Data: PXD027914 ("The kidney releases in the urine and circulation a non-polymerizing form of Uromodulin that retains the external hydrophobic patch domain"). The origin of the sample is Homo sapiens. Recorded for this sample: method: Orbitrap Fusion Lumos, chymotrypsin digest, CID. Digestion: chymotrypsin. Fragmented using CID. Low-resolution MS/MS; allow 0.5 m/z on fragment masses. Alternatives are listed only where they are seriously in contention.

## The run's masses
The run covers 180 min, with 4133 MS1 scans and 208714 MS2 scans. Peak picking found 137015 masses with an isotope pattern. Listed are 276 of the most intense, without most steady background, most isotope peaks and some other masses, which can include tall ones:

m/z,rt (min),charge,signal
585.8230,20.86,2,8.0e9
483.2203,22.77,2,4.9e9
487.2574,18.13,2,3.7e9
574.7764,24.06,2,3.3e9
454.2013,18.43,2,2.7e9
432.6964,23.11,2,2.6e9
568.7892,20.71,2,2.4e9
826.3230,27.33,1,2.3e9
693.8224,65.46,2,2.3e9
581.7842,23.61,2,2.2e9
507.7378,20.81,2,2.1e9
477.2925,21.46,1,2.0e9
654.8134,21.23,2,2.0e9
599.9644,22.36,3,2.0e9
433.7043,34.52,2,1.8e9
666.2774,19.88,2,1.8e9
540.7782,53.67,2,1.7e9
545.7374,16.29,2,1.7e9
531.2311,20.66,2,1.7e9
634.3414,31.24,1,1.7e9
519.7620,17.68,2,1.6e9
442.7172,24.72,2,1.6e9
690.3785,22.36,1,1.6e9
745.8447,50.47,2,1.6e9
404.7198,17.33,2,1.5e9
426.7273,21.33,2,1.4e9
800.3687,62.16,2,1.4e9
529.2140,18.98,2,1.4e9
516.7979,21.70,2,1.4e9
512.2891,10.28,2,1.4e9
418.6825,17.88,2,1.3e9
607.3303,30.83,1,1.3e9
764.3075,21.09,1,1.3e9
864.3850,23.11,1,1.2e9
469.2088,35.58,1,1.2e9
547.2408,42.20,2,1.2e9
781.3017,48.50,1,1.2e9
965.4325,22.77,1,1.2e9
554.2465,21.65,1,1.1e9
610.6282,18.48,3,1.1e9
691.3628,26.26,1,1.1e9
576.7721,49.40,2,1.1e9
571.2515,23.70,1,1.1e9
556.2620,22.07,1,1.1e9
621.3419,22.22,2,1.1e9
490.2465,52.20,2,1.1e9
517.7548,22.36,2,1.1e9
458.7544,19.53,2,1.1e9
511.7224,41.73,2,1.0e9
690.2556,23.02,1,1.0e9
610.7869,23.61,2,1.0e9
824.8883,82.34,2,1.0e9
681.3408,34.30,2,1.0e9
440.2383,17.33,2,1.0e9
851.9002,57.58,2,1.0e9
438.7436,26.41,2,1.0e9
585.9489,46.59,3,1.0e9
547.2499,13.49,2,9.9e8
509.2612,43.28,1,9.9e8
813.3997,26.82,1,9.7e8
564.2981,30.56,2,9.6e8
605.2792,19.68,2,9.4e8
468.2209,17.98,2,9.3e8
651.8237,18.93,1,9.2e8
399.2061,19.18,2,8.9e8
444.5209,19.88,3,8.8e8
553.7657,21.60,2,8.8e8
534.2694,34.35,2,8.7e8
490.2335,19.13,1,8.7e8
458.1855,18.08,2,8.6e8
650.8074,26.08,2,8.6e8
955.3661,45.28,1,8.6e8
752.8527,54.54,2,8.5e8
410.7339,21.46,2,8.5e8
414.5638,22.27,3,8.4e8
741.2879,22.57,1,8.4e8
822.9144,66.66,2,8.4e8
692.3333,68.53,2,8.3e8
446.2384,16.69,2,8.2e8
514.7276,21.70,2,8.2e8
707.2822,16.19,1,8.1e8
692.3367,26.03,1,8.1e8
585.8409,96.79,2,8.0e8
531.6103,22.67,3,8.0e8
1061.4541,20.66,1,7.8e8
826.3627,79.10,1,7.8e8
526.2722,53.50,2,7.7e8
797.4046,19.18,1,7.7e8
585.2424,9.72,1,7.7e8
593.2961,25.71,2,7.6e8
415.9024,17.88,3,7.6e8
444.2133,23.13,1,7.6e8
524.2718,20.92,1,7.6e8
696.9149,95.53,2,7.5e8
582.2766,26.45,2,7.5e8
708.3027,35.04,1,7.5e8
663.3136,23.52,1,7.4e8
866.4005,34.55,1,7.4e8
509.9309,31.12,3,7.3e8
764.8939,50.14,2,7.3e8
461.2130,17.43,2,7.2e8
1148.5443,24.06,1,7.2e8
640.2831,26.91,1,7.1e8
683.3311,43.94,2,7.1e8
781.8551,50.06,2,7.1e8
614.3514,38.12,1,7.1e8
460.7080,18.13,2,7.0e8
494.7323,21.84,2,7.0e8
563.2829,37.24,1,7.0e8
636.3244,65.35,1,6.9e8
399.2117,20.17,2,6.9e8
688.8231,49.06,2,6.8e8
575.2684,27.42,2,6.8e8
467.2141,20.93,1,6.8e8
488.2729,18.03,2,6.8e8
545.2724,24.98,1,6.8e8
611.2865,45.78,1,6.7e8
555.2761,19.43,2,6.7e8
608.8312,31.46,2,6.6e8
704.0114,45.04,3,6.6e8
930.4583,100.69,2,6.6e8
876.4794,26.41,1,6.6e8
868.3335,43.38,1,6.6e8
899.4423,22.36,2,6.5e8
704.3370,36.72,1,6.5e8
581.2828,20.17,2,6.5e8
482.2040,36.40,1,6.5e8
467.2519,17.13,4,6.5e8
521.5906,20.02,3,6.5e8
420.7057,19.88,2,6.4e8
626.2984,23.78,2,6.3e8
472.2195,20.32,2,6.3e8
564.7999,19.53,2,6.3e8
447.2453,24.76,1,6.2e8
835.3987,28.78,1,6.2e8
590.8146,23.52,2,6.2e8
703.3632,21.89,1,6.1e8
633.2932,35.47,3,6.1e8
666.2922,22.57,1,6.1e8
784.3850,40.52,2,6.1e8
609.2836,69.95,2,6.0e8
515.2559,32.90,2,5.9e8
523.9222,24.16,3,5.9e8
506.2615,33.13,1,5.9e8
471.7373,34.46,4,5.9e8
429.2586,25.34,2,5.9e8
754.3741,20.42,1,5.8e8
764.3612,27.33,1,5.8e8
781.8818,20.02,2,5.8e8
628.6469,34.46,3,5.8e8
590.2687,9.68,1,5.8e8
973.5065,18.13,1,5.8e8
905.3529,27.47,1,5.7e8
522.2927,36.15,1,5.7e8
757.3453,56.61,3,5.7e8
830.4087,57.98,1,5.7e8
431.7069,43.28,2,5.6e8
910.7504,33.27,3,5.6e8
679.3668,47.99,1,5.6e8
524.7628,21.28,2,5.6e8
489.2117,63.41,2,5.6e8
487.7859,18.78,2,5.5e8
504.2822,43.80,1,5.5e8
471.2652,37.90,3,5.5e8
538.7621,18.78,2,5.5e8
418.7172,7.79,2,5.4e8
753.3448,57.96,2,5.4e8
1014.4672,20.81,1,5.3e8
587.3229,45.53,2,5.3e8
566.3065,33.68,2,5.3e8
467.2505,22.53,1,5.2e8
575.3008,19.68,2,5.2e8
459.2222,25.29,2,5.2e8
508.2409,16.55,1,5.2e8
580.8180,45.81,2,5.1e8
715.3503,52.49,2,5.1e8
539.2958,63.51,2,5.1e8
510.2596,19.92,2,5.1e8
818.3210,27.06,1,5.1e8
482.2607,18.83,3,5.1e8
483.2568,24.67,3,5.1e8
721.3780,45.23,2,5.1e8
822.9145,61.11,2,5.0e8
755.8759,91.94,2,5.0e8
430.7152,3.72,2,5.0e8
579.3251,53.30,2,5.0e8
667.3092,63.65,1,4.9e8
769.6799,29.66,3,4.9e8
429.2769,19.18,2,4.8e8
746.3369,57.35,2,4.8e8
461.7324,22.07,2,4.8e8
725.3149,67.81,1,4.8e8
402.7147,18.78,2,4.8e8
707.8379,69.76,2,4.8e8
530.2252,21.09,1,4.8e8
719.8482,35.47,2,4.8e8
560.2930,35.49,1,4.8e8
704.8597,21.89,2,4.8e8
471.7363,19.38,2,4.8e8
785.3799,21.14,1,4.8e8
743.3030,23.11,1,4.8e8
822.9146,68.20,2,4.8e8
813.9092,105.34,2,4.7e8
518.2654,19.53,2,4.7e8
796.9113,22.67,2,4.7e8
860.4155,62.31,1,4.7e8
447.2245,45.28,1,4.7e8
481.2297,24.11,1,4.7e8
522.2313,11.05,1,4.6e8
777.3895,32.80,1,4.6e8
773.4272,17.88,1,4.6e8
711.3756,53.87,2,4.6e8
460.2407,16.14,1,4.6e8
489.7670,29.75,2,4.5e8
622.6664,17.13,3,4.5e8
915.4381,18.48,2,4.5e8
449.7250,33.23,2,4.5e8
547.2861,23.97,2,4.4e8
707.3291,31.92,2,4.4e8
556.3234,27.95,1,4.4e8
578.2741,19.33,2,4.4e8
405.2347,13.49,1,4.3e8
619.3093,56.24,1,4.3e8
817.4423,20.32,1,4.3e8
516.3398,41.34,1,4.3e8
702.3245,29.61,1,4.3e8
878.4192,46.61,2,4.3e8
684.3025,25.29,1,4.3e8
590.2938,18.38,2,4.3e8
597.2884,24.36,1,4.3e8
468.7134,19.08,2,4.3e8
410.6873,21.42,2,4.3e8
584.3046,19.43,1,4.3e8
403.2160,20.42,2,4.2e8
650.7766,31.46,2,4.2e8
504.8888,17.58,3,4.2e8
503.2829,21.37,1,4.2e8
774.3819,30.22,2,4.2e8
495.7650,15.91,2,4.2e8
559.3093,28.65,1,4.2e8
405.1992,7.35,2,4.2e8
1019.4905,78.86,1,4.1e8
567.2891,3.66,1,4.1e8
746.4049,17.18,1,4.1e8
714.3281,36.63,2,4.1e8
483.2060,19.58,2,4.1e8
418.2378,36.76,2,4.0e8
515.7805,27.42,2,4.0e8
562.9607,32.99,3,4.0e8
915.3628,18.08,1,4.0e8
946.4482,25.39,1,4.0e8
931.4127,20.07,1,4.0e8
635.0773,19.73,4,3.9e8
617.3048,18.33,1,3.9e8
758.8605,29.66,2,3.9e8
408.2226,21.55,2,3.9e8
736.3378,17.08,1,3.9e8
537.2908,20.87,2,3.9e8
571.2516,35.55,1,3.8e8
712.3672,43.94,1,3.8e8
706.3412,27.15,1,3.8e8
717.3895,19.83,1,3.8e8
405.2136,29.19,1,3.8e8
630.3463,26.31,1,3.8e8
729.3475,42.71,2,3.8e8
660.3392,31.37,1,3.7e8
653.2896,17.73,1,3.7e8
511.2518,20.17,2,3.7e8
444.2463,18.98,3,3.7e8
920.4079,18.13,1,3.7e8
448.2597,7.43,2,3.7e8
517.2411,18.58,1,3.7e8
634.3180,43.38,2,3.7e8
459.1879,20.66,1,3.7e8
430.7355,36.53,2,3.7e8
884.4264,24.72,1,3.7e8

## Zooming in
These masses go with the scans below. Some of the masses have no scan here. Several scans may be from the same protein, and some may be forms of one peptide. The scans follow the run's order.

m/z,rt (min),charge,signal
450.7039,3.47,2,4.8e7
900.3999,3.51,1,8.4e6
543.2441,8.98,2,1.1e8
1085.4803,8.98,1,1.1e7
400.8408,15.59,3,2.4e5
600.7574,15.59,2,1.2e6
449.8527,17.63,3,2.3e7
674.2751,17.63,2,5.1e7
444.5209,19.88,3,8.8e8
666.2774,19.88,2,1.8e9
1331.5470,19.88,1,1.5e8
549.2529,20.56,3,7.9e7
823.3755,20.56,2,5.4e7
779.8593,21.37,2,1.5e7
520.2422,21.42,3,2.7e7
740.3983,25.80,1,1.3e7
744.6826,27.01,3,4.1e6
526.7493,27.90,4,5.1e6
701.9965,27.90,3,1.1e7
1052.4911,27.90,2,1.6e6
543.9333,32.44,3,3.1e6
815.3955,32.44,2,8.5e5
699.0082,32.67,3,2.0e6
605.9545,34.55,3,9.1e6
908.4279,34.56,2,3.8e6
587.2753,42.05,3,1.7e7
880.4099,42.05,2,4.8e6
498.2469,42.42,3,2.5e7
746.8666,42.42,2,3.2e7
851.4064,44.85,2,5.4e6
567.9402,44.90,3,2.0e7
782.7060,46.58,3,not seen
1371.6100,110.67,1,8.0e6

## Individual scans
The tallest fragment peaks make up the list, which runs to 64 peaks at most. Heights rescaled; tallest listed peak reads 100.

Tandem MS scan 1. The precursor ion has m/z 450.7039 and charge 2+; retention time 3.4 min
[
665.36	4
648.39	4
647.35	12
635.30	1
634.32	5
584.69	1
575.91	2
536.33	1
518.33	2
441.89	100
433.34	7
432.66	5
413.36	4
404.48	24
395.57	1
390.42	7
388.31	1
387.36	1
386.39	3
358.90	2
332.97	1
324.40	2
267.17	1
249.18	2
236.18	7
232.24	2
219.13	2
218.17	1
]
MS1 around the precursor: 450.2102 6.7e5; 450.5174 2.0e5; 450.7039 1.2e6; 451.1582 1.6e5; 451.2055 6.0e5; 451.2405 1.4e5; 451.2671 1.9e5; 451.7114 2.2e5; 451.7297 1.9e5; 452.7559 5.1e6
Assignment: EHRLEC[+57.0215]G (0.99)
Protein: Uromodulin (UMOD, P07911)
Interpreted peaks:
236.18	y2
249.18	b2-H2O
386.39	y6++
404.48	b6-H2O++
441.89	parent-H2O++
518.33	b4-H2O
634.32	y5
635.30	y5 iso1
647.35	b5-H2O
665.36	b5

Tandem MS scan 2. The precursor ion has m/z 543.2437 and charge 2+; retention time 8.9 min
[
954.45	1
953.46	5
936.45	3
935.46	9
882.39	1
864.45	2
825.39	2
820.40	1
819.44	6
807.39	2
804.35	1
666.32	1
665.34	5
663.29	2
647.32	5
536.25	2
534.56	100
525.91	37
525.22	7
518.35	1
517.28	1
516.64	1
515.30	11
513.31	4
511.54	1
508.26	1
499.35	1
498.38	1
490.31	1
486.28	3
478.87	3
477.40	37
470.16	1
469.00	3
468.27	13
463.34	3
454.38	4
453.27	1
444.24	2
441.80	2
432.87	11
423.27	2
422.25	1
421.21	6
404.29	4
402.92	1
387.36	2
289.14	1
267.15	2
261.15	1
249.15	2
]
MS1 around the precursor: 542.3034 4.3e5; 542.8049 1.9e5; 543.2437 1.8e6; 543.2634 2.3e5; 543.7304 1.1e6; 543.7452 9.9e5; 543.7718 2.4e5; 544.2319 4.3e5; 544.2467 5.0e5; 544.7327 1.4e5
Relative to scan 1, this peptide measures about 185.08 Da heavier. Recurring here: scan 1's b5. Shifted by that mass, divided by the ion's charge: scan 1's y2 to 421.21 (y4 here), y5 to 819.44 (y7 here), y6++ to 478.87 (y8++ here).
Assignment: EHRLEC[+57.0215]GAN (0.99)
Protein: Uromodulin (UMOD, P07911)
Interpreted peaks:
421.21	y4
422.25	y4 iso1
432.87	b7-H2O++
468.27	b8-H2O++
477.40	b8++
478.87	y8++
534.56	parent-H2O++
536.25	b4
647.32	b5-H2O
665.34	b5
666.32	b5 iso1
807.39	b6-H2O
819.44	y7
820.40	y7 iso1
864.45	b7-H2O
935.46	b8-H2O
953.46	b8
954.45	b8 iso1

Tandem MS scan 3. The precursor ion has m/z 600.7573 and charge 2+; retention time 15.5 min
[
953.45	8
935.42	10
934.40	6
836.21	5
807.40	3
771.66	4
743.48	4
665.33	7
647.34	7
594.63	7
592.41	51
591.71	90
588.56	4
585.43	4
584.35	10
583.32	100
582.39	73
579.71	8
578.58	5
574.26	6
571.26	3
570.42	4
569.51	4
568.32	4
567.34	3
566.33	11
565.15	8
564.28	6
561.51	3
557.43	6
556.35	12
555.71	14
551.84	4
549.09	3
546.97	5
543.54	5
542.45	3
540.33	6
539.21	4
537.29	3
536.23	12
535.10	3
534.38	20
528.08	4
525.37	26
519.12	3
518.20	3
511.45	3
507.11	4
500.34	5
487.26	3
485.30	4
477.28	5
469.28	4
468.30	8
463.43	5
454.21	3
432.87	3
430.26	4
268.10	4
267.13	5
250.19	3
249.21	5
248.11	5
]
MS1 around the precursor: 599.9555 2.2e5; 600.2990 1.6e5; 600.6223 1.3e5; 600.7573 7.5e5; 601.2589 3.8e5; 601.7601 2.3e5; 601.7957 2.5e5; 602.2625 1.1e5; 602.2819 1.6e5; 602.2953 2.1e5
Assignment: EHRLEC[+57.0215]GAND (0.99)
Protein: Uromodulin (UMOD, P07911)
Interpreted peaks:
248.11	y2
267.13	b2
525.37	b9-H2O++
534.38	b9++
536.23	y5 or b4
591.71	parent-H2O++
807.40	b6-H2O
934.40	y8
935.42	b8-H2O
953.45	b8

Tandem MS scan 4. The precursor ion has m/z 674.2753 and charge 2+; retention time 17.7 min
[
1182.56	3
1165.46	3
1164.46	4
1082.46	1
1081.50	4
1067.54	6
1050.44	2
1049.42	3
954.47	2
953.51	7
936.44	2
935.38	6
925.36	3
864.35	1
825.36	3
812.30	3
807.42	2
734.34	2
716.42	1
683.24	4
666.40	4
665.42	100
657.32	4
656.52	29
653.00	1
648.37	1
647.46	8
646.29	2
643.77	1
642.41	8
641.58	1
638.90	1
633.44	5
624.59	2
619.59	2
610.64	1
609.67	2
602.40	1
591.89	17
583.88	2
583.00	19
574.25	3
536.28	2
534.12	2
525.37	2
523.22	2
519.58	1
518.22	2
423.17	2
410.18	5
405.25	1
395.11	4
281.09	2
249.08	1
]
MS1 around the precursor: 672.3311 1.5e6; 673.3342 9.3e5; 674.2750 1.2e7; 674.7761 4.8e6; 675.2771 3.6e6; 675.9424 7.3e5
Compared with scan 3, this peptide measures about 147.04 Da heavier. The peaks in common include scan 3's b8. Moved by the same mass: that scan's y2 to 395.11 (y3 here), y8 to 1081.50 (y9 here).
Assignment: EHRLEC[+57.0215]GANDM[+15.9949] (0.99)
Protein: Uromodulin (UMOD, P07911)
Interpreted peaks:
281.09	y2
395.11	y3
518.22	b4-H2O
523.22	y5
536.28	b4
583.00	b10-H2O++
591.89	b10++
647.46	b5-H2O
683.24	y6
807.42	b6-H2O
812.30	y7
825.36	b6
925.36	y8
935.38	b8-H2O
953.51	b8
954.47	b8 iso1
1049.42	b9-H2O
1067.54	b9
1081.50	y9
1082.46	y9 iso1
1164.46	b10-H2O
1182.56	b10

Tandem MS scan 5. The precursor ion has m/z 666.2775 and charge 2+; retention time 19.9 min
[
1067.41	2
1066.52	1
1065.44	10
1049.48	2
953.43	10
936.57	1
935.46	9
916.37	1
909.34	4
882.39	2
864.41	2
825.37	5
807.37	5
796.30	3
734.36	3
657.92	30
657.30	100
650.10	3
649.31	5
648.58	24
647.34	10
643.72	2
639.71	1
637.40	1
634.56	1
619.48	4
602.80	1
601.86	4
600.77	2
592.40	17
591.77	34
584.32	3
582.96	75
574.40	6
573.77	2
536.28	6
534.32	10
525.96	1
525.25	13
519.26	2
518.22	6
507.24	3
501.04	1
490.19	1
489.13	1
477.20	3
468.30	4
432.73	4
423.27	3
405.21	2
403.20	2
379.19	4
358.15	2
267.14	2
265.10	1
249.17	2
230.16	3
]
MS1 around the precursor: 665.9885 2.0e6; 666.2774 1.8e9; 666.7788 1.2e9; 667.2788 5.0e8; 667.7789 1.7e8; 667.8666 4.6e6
Compared with scan 4, the neutral mass is about 16.00 Da lighter. The peaks in common include that scan's b4, b6, b8 and b10++. Shifted by that mass: scan 4's y2 to 265.10, y3 to 379.19, y5 to 507.24, y7 to 796.30, y8 to 909.34.
Assignment: EHRLEC[+57.0215]GANDM (0.99)
Protein: Uromodulin (UMOD, P07911)
Interpreted peaks:
265.10	y2
379.19	y3
405.21	b3-H2O
423.27	b3
477.20	b8++
507.24	y5
518.22	b4-H2O
534.32	b9++
536.28	b4
582.96	b10-H2O++
591.77	b10++
601.86	y10++
647.34	b5-H2O
649.31	y6-H2O
657.30	parent-H2O++
796.30	y7
807.37	b6-H2O
825.37	b6
864.41	b7-H2O
882.39	b7
909.34	y8
935.46	b8-H2O
936.57	b8-H2O iso1
953.43	b8
1049.48	b9-H2O
1065.44	y9
1066.52	y9 iso1

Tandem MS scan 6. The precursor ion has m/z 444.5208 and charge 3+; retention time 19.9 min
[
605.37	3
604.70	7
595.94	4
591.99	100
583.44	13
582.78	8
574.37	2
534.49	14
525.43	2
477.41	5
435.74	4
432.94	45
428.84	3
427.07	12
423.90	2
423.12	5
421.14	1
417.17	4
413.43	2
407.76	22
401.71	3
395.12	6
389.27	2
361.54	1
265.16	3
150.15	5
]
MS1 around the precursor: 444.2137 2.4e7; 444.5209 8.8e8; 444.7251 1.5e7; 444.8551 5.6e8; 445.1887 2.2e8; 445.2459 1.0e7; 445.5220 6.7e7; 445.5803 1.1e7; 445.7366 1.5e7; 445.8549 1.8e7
Same neutral mass as scan 5, in a different charge state and at about the same time. The peaks in common include that scan's b3, b8++, b9++, b10++ and y2.
Assignment: EHRLEC[+57.0215]GANDM (0.99)
Protein: Uromodulin (UMOD, P07911)
Interpreted peaks:
150.15	y1
265.16	y2
401.71	y10+++
423.12	b3
432.94	b7-H2O++
477.41	b8++
534.49	b9++
582.78	b10-H2O++
591.99	b10++

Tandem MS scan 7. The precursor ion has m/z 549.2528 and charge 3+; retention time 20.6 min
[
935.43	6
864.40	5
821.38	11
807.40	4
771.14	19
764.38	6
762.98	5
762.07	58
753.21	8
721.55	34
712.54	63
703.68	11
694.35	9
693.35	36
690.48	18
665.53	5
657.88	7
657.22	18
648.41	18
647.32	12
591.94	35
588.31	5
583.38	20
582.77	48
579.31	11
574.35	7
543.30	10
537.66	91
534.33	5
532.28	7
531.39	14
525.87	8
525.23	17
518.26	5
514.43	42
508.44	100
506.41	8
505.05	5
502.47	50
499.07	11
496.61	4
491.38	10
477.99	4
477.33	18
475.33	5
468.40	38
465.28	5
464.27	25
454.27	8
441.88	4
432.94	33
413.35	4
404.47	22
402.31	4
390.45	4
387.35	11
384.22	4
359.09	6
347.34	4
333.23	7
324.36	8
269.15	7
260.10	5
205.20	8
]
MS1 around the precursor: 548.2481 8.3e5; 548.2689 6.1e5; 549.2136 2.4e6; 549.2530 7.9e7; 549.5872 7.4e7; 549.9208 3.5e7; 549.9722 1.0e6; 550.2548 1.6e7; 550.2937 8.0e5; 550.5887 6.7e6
Against scan 6, the neutral mass is about 314.20 Da heavier. Shared peaks include scan 6's b8++, b9++ and b10++. Shifted by that mass: that scan's y1 to 464.27 (y4 here), y2 to 579.31 (y5 here).
Assignment: EHRLEC[+57.0215]GANDMKVS (0.99)
Protein: Uromodulin (UMOD, P07911)
Interpreted peaks:
205.20	y2
413.35	b6++
441.88	b7++
464.27	y4
465.28	y4 iso1
468.40	b8-H2O++
477.33	b8++
491.38	y9++
514.43	b13+++
518.26	b4-H2O
525.23	b9-H2O++
534.33	b9++
543.30	parent-H2O+++
579.31	y5
582.77	b10-H2O++
591.94	b10++
647.32	b5-H2O
648.41	b11-H2O++ or b5-NH3
657.22	b11++
665.53	b5
690.48	y12++
693.35	y6
694.35	y6 iso1
712.54	b12-H2O++
721.55	b12++
762.07	b13-H2O++
764.38	y7
771.14	b13++
807.40	b6-H2O
821.38	y8
864.40	b7-H2O
935.43	b8-H2O

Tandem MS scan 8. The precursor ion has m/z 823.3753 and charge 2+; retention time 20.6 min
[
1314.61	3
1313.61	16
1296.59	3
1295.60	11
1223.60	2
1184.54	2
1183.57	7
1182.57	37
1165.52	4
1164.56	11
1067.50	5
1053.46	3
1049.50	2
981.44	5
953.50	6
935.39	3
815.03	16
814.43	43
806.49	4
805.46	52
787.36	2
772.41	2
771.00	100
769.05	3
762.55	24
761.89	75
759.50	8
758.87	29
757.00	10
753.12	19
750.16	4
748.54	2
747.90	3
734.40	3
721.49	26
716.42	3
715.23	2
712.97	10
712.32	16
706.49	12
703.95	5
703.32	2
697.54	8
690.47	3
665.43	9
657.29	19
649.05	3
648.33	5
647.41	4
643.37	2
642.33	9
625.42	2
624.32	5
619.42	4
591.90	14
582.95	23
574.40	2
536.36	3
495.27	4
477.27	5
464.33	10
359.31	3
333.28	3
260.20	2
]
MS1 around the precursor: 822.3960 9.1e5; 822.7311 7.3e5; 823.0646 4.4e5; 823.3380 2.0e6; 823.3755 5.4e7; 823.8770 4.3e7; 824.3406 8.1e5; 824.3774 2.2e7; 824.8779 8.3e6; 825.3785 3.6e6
Same neutral mass as scan 7, at another charge and at about the same time. Shared peaks include that scan's b5, b10++, b11++, b12++, b13++, y4 and y12++.
Assignment: EHRLEC[+57.0215]GANDMKVS (0.99)
Protein: Uromodulin (UMOD, P07911)
Interpreted peaks:
333.28	y3
464.33	y4
536.36	b4
591.90	b10++
647.41	b5-H2O
648.33	b5-NH3
657.29	b11++
665.43	b5
690.47	y12++
721.49	b12++
758.87	y13++
761.89	b13-H2O++
771.00	b13++
814.43	parent-H2O++
935.39	b8-H2O
953.50	b8
981.44	y9
1049.50	b9-H2O
1067.50	b9
1164.56	b10-H2O
1182.57	b10
1183.57	b10 iso1
1223.60	y11
1295.60	b11-H2O
1313.61	b11
1314.61	b11 iso1

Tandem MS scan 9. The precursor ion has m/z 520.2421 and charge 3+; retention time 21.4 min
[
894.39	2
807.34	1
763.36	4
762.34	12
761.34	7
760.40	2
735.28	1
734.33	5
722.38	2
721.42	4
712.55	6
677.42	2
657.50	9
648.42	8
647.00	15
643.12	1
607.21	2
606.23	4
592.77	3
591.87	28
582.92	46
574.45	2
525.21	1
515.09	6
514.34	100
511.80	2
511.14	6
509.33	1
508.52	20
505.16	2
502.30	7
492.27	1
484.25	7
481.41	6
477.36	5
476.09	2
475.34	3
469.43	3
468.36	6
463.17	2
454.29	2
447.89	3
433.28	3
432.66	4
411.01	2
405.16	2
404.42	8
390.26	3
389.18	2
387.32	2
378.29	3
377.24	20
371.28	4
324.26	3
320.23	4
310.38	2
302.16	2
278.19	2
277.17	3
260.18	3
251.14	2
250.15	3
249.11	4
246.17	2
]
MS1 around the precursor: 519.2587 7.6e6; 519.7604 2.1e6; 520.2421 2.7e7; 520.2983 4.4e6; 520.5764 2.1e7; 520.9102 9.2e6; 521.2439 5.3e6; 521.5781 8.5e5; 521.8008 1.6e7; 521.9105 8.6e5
Relative to scan 8, the neutral mass is about 87.03 Da lighter. Shared peaks include that scan's b10++, b11++ and b12++. Moved by the same mass, divided by the ion's charge: that scan's y4 to 377.24 (y3 here), y12++ to 647.00 (y11++ here).
Assignment: EHRLEC[+57.0215]GANDMKV (0.99)
Protein: Uromodulin (UMOD, P07911)
Interpreted peaks:
249.11	b2-H2O
377.24	y3
378.29	y3 iso1
447.89	y8++
514.34	parent-H2O+++
582.92	b10-H2O++
591.87	b10++
606.23	y5
607.21	y5 iso1
647.00	y11++
657.50	b11++
721.42	b12++
734.33	y7
735.28	y7 iso1

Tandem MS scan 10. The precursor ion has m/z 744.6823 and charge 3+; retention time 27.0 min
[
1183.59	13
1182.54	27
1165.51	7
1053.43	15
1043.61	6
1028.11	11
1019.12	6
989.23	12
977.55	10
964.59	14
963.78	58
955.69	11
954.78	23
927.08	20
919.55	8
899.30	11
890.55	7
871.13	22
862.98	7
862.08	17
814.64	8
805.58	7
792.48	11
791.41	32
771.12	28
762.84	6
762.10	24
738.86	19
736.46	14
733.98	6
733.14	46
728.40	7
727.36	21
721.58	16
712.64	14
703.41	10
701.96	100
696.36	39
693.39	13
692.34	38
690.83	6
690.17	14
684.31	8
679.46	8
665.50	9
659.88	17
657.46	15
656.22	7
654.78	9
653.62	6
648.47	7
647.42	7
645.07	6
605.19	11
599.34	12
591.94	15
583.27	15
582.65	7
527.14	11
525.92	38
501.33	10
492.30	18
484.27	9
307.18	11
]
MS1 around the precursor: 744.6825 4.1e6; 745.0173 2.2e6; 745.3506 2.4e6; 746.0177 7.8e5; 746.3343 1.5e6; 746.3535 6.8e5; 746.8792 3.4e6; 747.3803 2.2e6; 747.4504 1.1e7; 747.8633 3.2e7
Compared with scan 7, the neutral mass is about 586.29 Da heavier. The peaks in common include scan 7's b5, b10++, b11++, b12++ and b13++. Moved by the same mass: that scan's y2 to 791.41 (y7 here).
Assignment: EHRLEC[+57.0215]GANDMKVSLGKC[+57.0215]Q (0.99)
Protein: Uromodulin (UMOD, P07911)
Interpreted peaks:
307.18	y2
492.30	y4
525.92	y9++
591.94	b10++
605.19	y5
647.42	b5-H2O
656.22	y17+++
657.46	b11++
665.50	b5
692.34	y6
693.39	y6 iso1
696.36	b18+++
701.96	y18+++
721.58	b12++
738.86	parent-H2O+++
762.10	b13-H2O++
771.12	b13++
791.41	y7
792.48	y7 iso1
805.58	b14-H2O++
814.64	b14++
862.08	b15-H2O++
871.13	b15++
890.55	b16-H2O++
899.30	b16++
919.55	y8
963.78	b17++
1182.54	b10
1183.59	b10 iso1

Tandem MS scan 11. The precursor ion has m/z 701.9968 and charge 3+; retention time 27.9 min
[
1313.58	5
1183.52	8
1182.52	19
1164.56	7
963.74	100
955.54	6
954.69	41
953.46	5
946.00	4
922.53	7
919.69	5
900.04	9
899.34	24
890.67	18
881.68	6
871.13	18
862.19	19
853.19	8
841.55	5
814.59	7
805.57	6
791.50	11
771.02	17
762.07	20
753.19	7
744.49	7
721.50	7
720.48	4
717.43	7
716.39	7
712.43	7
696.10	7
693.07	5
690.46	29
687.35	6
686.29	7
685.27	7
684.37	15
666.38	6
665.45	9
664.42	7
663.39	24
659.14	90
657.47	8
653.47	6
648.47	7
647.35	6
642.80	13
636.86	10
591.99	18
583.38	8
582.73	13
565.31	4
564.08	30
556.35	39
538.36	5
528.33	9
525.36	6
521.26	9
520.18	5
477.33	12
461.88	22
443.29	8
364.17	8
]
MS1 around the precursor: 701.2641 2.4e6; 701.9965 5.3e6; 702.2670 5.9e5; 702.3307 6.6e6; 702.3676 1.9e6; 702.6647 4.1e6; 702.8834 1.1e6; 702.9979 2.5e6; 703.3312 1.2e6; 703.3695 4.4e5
Against scan 10, the neutral mass is about 128.06 Da lighter. Recurring here: that scan's b10++, b11++, b12++, b13++, b14++, b15++, b16++ and b17++. Shifted by that mass, divided by the ion's charge: scan 10's y4 to 364.17 (y3 here), y5 to 477.33 (y4 here), y7 to 663.39 (y6 here), y8 to 791.50 (y7 here), y9++ to 461.88 (y8++ here).
Assignment: EHRLEC[+57.0215]GANDMKVSLGKC[+57.0215] (0.99)
Protein: Uromodulin (UMOD, P07911)
Interpreted peaks:
364.17	y3
461.88	y8++
477.33	y4
525.36	b9-H2O++
582.73	b10-H2O++
591.99	b10++
642.80	b17+++
647.35	b5-H2O
657.47	b11++
659.14	y17+++
663.39	y6
664.42	y6 iso1
665.45	b5
720.48	y13++
721.50	b12++
762.07	b13-H2O++
771.02	b13++
791.50	y7
814.59	b14++
841.55	y15++
862.19	b15-H2O++
871.13	b15++
890.67	b16-H2O++
899.34	b16++
919.69	y16++
922.53	y8
953.46	b8
954.69	b17-H2O++
963.74	b17++
1164.56	b10-H2O
1182.52	b10
1183.52	b10 iso1
1313.58	b11

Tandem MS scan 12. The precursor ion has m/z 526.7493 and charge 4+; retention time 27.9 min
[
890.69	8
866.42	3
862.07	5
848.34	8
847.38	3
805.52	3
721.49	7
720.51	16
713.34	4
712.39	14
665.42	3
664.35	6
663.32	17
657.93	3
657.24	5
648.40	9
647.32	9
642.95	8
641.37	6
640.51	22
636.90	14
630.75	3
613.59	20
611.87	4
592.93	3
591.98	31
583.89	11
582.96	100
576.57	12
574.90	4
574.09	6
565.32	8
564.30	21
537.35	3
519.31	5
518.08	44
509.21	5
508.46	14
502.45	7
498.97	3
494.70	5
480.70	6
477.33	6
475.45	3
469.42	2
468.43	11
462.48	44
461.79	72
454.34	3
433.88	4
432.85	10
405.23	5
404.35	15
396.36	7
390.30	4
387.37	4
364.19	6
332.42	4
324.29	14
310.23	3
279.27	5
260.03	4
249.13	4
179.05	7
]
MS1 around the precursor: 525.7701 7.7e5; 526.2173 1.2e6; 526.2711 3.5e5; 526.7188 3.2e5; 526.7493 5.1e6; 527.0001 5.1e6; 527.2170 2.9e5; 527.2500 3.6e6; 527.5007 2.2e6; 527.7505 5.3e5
Same neutral mass as scan 11, in a different charge state and at about the same time. Recurring here: scan 11's b10++, b11++, y3, y6, y8++ and y13++.
Assignment: EHRLEC[+57.0215]GANDMKVSLGKC[+57.0215] (0.99)
Protein: Uromodulin (UMOD, P07911)
Interpreted peaks:
179.05	y1
249.13	b2-H2O
364.19	y3
461.79	y8++
564.30	y5
565.32	y5 iso1
576.57	y10++
582.96	b10-H2O++
591.98	b10++
611.87	y11++
613.59	y16+++
640.51	y12++
647.32	b5-H2O
648.40	b11-H2O++ or b5-NH3
657.24	b11++
663.32	y6
664.35	y6 iso1
712.39	b12-H2O++
720.51	y13++

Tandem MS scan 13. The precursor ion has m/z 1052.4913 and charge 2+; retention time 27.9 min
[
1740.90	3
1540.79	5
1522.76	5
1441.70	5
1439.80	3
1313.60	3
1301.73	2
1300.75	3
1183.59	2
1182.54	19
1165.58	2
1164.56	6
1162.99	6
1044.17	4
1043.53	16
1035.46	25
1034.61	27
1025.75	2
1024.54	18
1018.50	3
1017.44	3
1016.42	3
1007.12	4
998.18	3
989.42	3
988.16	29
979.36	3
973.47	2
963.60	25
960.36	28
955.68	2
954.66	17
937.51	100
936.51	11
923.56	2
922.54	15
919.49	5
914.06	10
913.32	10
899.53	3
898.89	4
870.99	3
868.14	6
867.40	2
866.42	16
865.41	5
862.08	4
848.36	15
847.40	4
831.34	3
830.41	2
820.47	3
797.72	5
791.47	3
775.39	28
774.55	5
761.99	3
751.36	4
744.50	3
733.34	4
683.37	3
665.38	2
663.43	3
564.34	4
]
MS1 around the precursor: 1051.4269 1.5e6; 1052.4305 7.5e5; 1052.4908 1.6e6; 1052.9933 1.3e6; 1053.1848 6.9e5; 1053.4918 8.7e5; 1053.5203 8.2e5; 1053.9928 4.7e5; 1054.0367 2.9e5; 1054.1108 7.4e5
The same neutral mass as scan 11, at another charge and at about the same time. Recurring here: scan 11's b5, b10, b11, b17++, y6, y7, y8 and y16++.
Assignment: EHRLEC[+57.0215]GANDMKVSLGKC[+57.0215] (0.99)
Protein: Uromodulin (UMOD, P07911)
Interpreted peaks:
564.34	y5
663.43	y6
665.38	b5
774.55	y7-NH3
791.47	y7
865.41	b7-NH3
919.49	y16++
922.54	y8
923.56	y8 iso1
936.51	b8-NH3
954.66	b17-H2O++
963.60	b17++
988.16	y17++
1043.53	parent-H2O++
1164.56	b10-H2O
1182.54	b10
1183.59	b10 iso1
1313.60	b11
1439.80	y13
1441.70	b12
1522.76	b13-H2O
1540.79	b13
1740.90	b15

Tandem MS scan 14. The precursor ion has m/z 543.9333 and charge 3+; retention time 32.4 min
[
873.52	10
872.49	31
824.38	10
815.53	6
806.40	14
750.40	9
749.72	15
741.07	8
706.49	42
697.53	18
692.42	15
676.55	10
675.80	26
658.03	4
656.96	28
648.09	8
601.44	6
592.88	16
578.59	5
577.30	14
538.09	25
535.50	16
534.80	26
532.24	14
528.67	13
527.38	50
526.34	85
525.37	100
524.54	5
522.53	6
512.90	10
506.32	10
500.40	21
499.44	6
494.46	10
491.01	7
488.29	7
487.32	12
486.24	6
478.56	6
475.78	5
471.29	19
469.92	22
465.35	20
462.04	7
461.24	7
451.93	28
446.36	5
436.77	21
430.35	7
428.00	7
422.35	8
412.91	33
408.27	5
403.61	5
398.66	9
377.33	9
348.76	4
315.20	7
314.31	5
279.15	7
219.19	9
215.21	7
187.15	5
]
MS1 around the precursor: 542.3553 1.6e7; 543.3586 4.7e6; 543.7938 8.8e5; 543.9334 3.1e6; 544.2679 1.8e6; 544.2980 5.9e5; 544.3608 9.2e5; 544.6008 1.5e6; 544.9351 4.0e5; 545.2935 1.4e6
Assignment: HRLEC[+57.0215]GANDMKVSL (0.99)
Protein: Uromodulin (UMOD, P07911)
Interpreted peaks:
219.19	y2
348.76	b5++
377.33	b6++
412.91	b7++
446.36	y4
469.92	b8++
500.40	b13+++
538.09	parent-H2O+++
577.30	y5
592.88	b10++
656.96	b11++
692.42	y6
697.53	b12-H2O++
706.49	b12++
749.72	b13++
806.40	y7
824.38	b7

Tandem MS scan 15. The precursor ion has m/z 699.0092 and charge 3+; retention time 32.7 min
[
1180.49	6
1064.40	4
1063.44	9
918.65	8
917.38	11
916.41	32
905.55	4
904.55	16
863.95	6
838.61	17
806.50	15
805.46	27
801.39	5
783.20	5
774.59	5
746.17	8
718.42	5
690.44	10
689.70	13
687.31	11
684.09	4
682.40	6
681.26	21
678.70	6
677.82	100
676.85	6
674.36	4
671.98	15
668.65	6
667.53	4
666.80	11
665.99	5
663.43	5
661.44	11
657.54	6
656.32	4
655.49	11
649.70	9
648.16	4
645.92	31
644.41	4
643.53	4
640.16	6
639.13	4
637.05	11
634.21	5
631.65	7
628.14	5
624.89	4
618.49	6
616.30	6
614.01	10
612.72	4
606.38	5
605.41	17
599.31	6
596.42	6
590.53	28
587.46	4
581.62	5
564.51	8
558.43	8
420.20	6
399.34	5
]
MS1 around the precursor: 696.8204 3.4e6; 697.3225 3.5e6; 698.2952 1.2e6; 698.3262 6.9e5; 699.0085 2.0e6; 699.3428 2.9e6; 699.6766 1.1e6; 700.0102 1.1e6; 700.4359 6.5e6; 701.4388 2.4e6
Assignment: RLEC[+57.0215]GANDM[+15.9949]KVSLGKC[+57.0215]QL (0.99)
Protein: Uromodulin (UMOD, P07911)
Interpreted peaks:
399.34	b3
420.20	y3
590.53	y10++
596.42	b10++
599.31	b5-NH3
605.41	y5
606.38	y5 iso1
616.30	b5
637.05	b11-H2O++
645.92	b11++
655.49	b17+++
687.31	b6
689.70	b12++
718.42	y6
746.17	b13++
774.59	b14++
801.39	b7
805.46	y7
806.50	y7 iso1
838.61	b15++
904.55	y8
905.55	y8 iso1
916.41	b8
917.38	b8 iso1
918.65	b16++
1063.44	b9
1064.40	b9 iso1

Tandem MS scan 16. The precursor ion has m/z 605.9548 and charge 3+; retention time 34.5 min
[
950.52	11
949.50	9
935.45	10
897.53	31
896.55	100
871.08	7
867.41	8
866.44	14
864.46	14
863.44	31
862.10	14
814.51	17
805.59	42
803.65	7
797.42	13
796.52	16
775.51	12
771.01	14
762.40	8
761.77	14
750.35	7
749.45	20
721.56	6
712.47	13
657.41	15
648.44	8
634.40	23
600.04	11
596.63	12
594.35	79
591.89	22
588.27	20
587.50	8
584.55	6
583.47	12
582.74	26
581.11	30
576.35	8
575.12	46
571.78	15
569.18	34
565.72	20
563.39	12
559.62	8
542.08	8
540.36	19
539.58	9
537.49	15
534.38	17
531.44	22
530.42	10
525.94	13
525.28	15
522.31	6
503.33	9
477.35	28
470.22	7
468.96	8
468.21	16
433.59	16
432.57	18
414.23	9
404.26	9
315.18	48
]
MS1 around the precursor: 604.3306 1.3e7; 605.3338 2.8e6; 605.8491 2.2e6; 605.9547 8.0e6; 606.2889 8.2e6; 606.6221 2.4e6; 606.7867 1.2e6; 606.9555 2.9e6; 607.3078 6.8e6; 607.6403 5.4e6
Compared with scan 7, the neutral mass is about 170.11 Da heavier. The peaks in common include scan 7's b8++, b9++, b10++, b11++, b12++ and b13++. Shifted by that mass, divided by the ion's charge: scan 7's y4 to 634.40 (y6 here), y5 to 749.45 (y7 here), y6 to 863.44 (y8 here), y12++ to 775.51 (y14++ here).
Assignment: EHRLEC[+57.0215]GANDMKVSLG (0.99)
Protein: Uromodulin (UMOD, P07911)
Interpreted peaks:
468.21	y9++ or b8-H2O++
477.35	b8++
503.33	y5
534.38	b9++
591.89	b10++
634.40	y6
648.44	b11-H2O++ or b5-NH3
657.41	b11++
721.56	b12++
749.45	y7
750.35	y7 iso1
771.01	b13++
775.51	y14++
805.59	b14-H2O++
814.51	b14++
863.44	y8
871.08	b15++

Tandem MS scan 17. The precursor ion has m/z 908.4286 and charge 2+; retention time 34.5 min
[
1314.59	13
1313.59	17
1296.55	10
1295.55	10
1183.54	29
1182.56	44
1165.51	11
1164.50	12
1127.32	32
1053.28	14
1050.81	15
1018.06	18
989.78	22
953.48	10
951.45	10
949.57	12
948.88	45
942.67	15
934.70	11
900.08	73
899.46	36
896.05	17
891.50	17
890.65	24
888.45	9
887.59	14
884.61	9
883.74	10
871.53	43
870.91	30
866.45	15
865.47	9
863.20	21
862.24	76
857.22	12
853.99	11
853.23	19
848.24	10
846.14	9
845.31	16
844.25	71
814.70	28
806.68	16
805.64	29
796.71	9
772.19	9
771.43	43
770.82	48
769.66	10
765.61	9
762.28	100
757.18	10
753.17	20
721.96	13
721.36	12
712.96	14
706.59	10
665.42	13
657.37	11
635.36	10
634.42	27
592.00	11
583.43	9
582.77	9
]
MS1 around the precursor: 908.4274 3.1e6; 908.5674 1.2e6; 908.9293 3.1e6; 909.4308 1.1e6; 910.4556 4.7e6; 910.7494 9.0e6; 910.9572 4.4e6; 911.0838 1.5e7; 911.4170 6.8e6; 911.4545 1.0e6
Relative to scan 7, the neutral mass is about 170.11 Da heavier. The peaks in common include that scan's b5 and b13++. Shifted by that mass: that scan's y4 to 634.42 (y6 here), y7 to 934.70 (y9 here).
Assignment: EHRLEC[+57.0215]GANDMKVSLG (0.99)
Protein: Uromodulin (UMOD, P07911)
Interpreted peaks:
634.42	y6
635.36	y6 iso1
665.42	b5
770.82	b13++
844.25	y15++
865.47	b7-NH3
899.46	parent-H2O++
934.70	y9
953.48	b8
1164.50	b10-H2O
1182.56	b10
1183.54	b10 iso1
1295.55	b11-H2O
1296.55	b11-NH3
1313.59	b11
1314.59	b11 iso1

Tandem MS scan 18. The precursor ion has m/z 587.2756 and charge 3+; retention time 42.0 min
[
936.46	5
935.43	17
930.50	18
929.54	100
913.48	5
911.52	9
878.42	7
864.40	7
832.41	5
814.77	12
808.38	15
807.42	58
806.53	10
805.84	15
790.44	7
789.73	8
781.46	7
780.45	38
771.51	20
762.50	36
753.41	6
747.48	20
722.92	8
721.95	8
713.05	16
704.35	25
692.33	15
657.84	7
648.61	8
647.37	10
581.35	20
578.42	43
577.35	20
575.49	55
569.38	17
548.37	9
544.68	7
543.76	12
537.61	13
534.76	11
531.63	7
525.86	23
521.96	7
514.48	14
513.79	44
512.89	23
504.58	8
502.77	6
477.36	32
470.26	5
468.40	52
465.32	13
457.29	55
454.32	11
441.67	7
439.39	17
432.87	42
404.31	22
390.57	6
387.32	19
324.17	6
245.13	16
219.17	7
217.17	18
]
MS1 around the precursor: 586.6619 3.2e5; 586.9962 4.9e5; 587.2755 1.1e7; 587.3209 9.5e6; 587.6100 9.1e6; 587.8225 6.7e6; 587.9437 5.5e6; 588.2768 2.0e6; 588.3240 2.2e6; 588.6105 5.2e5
Compared with scan 16, the neutral mass is about 56.04 Da lighter. Recurring here: scan 16's b8++, b9++, b11++, b12++, b13++ and b14++. Shifted by that mass, divided by the ion's charge: scan 16's y8 to 807.42 (y7 here), y14++ to 747.48 (y13++ here).
Assignment: EHRLEC[+57.0215]GAN[+0.9840]DMKVSL (0.99)
Protein: Uromodulin (UMOD, P07911)
Interpreted peaks:
219.17	y2
404.31	y7++
441.67	b7++
468.40	y9++
477.36	b8++
525.86	b9-H2O++
534.76	b9++
543.76	b14+++
548.37	y10++
577.35	y5
581.35	parent-H2O+++
647.37	b5-H2O
657.84	b11++
692.33	y6
713.05	b12-H2O++
721.95	b12++
747.48	y13++
762.50	b13-H2O++
771.51	b13++
790.44	y7-NH3
805.84	b14-H2O++
807.42	y7
814.77	b14++
864.40	b7-H2O
878.42	y8
935.43	y9
936.46	y9 iso1

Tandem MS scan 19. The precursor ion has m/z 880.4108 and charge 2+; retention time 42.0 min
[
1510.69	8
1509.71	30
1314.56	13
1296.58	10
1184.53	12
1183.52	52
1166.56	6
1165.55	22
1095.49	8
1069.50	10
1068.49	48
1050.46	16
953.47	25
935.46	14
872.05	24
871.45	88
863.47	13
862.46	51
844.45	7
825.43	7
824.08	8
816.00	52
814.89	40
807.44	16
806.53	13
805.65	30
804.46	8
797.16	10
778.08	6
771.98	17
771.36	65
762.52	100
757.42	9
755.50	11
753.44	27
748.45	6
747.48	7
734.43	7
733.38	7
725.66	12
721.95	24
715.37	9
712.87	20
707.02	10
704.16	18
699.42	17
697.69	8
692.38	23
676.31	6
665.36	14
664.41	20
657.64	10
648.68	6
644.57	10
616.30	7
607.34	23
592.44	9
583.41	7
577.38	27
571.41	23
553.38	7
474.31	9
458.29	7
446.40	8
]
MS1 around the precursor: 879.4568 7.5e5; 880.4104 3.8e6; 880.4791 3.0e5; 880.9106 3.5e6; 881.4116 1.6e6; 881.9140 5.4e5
The same neutral mass as scan 18, at another charge and at about the same time. The peaks in common include that scan's b12++, b13++, b14++, y5, y6, y7 and y13++.
Assignment: EHRLEC[+57.0215]GAN[+0.9840]DMKVSL (0.99)
Protein: Uromodulin (UMOD, P07911)
Interpreted peaks:
446.40	y4
577.38	y5
592.44	b10++
665.36	b5
692.38	y6
721.95	b12++
747.48	y13++
771.36	b13++
807.44	y7
814.89	b14++
816.00	y14++
825.43	b6
871.45	parent-H2O++
935.46	y9 or b8-H2O
953.47	b8
1050.46	b9-H2O
1068.49	b9
1069.50	b9 iso1
1095.49	y10
1165.55	b10-H2O
1183.52	b10
1184.53	b10 iso1
1296.58	b11-H2O
1314.56	b11

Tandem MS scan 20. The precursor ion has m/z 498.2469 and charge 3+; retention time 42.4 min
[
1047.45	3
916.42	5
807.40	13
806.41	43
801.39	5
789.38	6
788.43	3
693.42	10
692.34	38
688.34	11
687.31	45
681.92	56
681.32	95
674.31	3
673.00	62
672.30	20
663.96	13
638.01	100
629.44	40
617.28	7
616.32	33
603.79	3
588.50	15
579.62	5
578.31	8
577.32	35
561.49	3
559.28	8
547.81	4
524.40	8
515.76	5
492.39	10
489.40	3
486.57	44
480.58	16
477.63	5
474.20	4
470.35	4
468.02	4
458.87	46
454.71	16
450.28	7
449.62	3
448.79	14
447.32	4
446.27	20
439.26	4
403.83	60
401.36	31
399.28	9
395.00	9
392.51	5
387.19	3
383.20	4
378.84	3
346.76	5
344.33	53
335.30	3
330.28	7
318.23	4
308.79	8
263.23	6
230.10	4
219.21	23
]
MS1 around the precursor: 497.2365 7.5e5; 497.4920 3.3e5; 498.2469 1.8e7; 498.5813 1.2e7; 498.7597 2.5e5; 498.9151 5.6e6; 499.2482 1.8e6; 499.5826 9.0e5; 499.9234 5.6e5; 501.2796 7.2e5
Against scan 14, the neutral mass is about 137.06 Da lighter. Recurring here: scan 14's y2, y4, y5, y6 and y7. Shifted by that mass, divided by the ion's charge: that scan's b6++ to 308.79 (b5++ here), b7 to 687.31 (b6 here), b7++ to 344.33 (b6++ here), b8++ to 401.36 (b7++ here), b10++ to 524.40 (b9++ here).
Assignment: RLEC[+57.0215]GANDMKVSL (0.99)
Protein: Uromodulin (UMOD, P07911)
Interpreted peaks:
219.21	y2
308.79	b5++
318.23	y3
344.33	b6++
346.76	y6++
399.28	b3
401.36	b7++
403.83	y7++
439.26	y8++
446.27	y4
447.32	y4 iso1
454.71	b12+++
458.87	b8++
492.39	parent-H2O+++
524.40	b9++
547.81	y10++
559.28	b4
577.32	y5
578.31	y5 iso1
588.50	b10++
616.32	b5
617.28	b5 iso1
638.01	b11++
672.30	b12-H2O++
674.31	y6-H2O
681.32	b12++
687.31	b6
688.34	b6 iso1
692.34	y6
693.42	y6 iso1
788.43	y7-H2O
789.38	y7-NH3
801.39	b7
806.41	y7
807.40	y7 iso1
916.42	b8
1047.45	b9

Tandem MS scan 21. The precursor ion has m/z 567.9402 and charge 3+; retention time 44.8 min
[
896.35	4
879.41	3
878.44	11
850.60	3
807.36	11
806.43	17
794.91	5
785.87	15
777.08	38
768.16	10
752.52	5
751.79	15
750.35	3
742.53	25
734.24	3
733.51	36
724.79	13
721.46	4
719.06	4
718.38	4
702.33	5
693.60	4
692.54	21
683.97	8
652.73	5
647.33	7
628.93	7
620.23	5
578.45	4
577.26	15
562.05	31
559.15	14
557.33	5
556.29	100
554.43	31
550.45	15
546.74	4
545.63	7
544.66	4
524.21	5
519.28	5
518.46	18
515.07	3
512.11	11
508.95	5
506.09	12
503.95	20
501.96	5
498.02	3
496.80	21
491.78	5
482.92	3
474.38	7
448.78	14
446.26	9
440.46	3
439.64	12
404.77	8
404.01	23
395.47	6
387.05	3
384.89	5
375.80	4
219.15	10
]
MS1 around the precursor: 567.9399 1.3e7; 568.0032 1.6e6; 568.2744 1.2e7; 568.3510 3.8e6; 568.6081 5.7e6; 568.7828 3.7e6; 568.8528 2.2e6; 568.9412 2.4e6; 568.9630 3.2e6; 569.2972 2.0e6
Relative to scan 18, this peptide measures about 58.01 Da lighter. Recurring here: that scan's y2 and y5. Shifted by that mass, divided by the ion's charge: scan 18's b8++ to 448.78, b9++ to 506.09, b11++ to 628.93, b13++ to 742.53, b14++ to 785.87.
Assignment: EHRLECGANDMKVSL (0.99)
Protein: Uromodulin (UMOD, P07911)
Interpreted peaks:
219.15	y2
404.01	y7++ or b7-H2O++
439.64	y8++ or b8-H2O++
446.26	y4
448.78	b8++
496.80	b9-H2O++
506.09	b9++
554.43	b10-H2O++
562.05	parent-H2O+++
577.26	y5
578.45	y5 iso1
628.93	b11++
647.33	b5-H2O
683.97	b12-H2O++
692.54	y6 or b12++
718.38	y13++
733.51	b13-H2O++
742.53	b13++
750.35	b6-H2O
768.16	b6
777.08	b14-H2O++
785.87	b14++
806.43	y7
807.36	y7 iso1
878.44	b8-H2O
879.41	b8-H2O iso1
896.35	b8

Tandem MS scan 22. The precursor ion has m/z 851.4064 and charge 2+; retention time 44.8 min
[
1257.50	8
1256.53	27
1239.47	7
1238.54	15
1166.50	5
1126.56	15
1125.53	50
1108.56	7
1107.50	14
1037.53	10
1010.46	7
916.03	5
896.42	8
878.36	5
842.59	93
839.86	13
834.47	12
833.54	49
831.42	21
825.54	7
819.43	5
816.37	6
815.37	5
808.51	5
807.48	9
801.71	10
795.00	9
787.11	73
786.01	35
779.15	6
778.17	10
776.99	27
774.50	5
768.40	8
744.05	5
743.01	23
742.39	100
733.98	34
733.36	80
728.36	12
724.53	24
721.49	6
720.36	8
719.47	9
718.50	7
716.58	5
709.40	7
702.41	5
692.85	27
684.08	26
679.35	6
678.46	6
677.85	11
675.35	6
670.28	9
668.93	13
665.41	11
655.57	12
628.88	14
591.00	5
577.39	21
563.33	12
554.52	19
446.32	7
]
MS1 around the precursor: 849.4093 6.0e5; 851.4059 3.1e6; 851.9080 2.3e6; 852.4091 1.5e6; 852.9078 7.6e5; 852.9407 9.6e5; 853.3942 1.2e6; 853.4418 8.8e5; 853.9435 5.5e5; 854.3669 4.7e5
Same neutral mass as scan 21, at another charge and at about the same time. Shared peaks include scan 21's b6, b8, b11++, b13++, b14++, y4, y5 and y13++.
Assignment: EHRLECGANDMKVSL (0.99)
Protein: Uromodulin (UMOD, P07911)
Interpreted peaks:
446.32	y4
563.33	b10++
577.39	y5
628.88	b11++
665.41	b5
675.35	y6-NH3
718.50	y13++
742.39	b13++
768.40	b6
786.01	b14++
787.11	y14++
807.48	b7-H2O
825.54	b7
842.59	parent-H2O++
878.36	b8-H2O
896.42	b8
1010.46	b9
1037.53	y10
1107.50	b10-H2O
1125.53	b10
1126.56	b10 iso1
1166.50	y11
1238.54	b11-H2O
1256.53	b11
1257.50	b11 iso1

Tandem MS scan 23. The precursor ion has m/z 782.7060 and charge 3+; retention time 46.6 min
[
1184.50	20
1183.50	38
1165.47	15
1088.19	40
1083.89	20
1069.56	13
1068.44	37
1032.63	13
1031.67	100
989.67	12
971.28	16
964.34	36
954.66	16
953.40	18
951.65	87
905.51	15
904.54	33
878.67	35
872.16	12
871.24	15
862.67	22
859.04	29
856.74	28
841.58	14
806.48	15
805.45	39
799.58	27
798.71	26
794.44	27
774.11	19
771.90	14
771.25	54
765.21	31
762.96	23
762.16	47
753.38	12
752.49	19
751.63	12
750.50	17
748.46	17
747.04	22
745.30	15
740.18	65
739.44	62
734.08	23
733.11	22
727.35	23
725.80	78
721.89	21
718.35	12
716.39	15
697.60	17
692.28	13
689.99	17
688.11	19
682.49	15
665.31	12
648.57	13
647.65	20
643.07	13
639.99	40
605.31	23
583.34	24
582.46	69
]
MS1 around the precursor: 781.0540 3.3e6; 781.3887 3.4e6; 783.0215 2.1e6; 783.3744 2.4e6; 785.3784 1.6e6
Relative to scan 19, this peptide measures about 586.29 Da heavier. Shared peaks include scan 19's b5, b8, b9, b10, b12++ and b13++. Moved by the same mass: that scan's y4 to 1032.63 (y9 here).
Assignment: EHRLEC[+57.0215]GAN[+0.9840]DMKVSLGKC[+57.0215]QL (0.98)
Protein: Uromodulin (UMOD, P07911)
Interpreted peaks:
582.46	y10++
605.31	y5
639.99	y11++
665.31	b5
697.60	y12++
718.35	y6
721.89	b12++
733.11	y13++
771.25	b13++
805.45	y7
806.48	y7 iso1
841.58	y15++
904.54	y8
905.51	y8 iso1
953.40	b8
964.34	b17++
1032.63	y9
1068.44	b9
1069.56	b9 iso1
1165.47	b10-H2O
1183.50	b10
1184.50	b10 iso1

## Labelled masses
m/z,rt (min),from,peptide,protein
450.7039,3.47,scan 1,EHRLEC[+57.0215]G,UMOD
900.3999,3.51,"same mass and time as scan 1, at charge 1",EHRLEC[+57.0215]G,UMOD
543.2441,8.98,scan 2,EHRLEC[+57.0215]GAN,UMOD
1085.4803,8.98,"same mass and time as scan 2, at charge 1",EHRLEC[+57.0215]GAN,UMOD
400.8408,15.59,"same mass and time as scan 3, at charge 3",EHRLEC[+57.0215]GAND,UMOD
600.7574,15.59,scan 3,EHRLEC[+57.0215]GAND,UMOD
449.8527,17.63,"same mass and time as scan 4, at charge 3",EHRLEC[+57.0215]GANDM[+15.9949],UMOD
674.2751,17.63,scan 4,EHRLEC[+57.0215]GANDM[+15.9949],UMOD
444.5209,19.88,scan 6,EHRLEC[+57.0215]GANDM,UMOD
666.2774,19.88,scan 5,EHRLEC[+57.0215]GANDM,UMOD
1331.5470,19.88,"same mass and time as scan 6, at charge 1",EHRLEC[+57.0215]GANDM,UMOD
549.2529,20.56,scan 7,EHRLEC[+57.0215]GANDMKVS,UMOD
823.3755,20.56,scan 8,EHRLEC[+57.0215]GANDMKVS,UMOD
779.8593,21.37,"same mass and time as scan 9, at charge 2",EHRLEC[+57.0215]GANDMKV,UMOD
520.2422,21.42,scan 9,EHRLEC[+57.0215]GANDMKV,UMOD
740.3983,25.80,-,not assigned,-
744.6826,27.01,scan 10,EHRLEC[+57.0215]GANDMKVSLGKC[+57.0215]Q,UMOD
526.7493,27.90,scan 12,EHRLEC[+57.0215]GANDMKVSLGKC[+57.0215],UMOD
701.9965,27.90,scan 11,EHRLEC[+57.0215]GANDMKVSLGKC[+57.0215],UMOD
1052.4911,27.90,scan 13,EHRLEC[+57.0215]GANDMKVSLGKC[+57.0215],UMOD
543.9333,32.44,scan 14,HRLEC[+57.0215]GANDMKVSL,UMOD
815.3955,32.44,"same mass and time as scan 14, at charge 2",HRLEC[+57.0215]GANDMKVSL,UMOD
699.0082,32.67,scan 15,RLEC[+57.0215]GANDM[+15.9949]KVSLGKC[+57.0215]QL,UMOD
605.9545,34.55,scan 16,EHRLEC[+57.0215]GANDMKVSLG,UMOD
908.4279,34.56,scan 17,EHRLEC[+57.0215]GANDMKVSLG,UMOD
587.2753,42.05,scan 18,EHRLEC[+57.0215]GAN[+0.9840]DMKVSL,UMOD
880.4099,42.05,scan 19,EHRLEC[+57.0215]GAN[+0.9840]DMKVSL,UMOD
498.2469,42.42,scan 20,RLEC[+57.0215]GANDMKVSL,UMOD
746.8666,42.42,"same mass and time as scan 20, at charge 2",RLEC[+57.0215]GANDMKVSL,UMOD
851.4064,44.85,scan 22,EHRLECGANDMKVSL,UMOD
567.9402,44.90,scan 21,EHRLECGANDMKVSL,UMOD
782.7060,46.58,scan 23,EHRLEC[+57.0215]GAN[+0.9840]DMKVSLGKC[+57.0215]QL,UMOD
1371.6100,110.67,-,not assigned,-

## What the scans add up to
- Scans 1, 2, 3, 4, 5, 6, 7, 8, 9, 10, 11, 12, 13, 14, 15, 16, 17, 18, 19, 20, 21, 22 and 23: 14 peptides of Uromodulin (UMOD, P07911). These scans cover residues 330-349 of its 640 residues.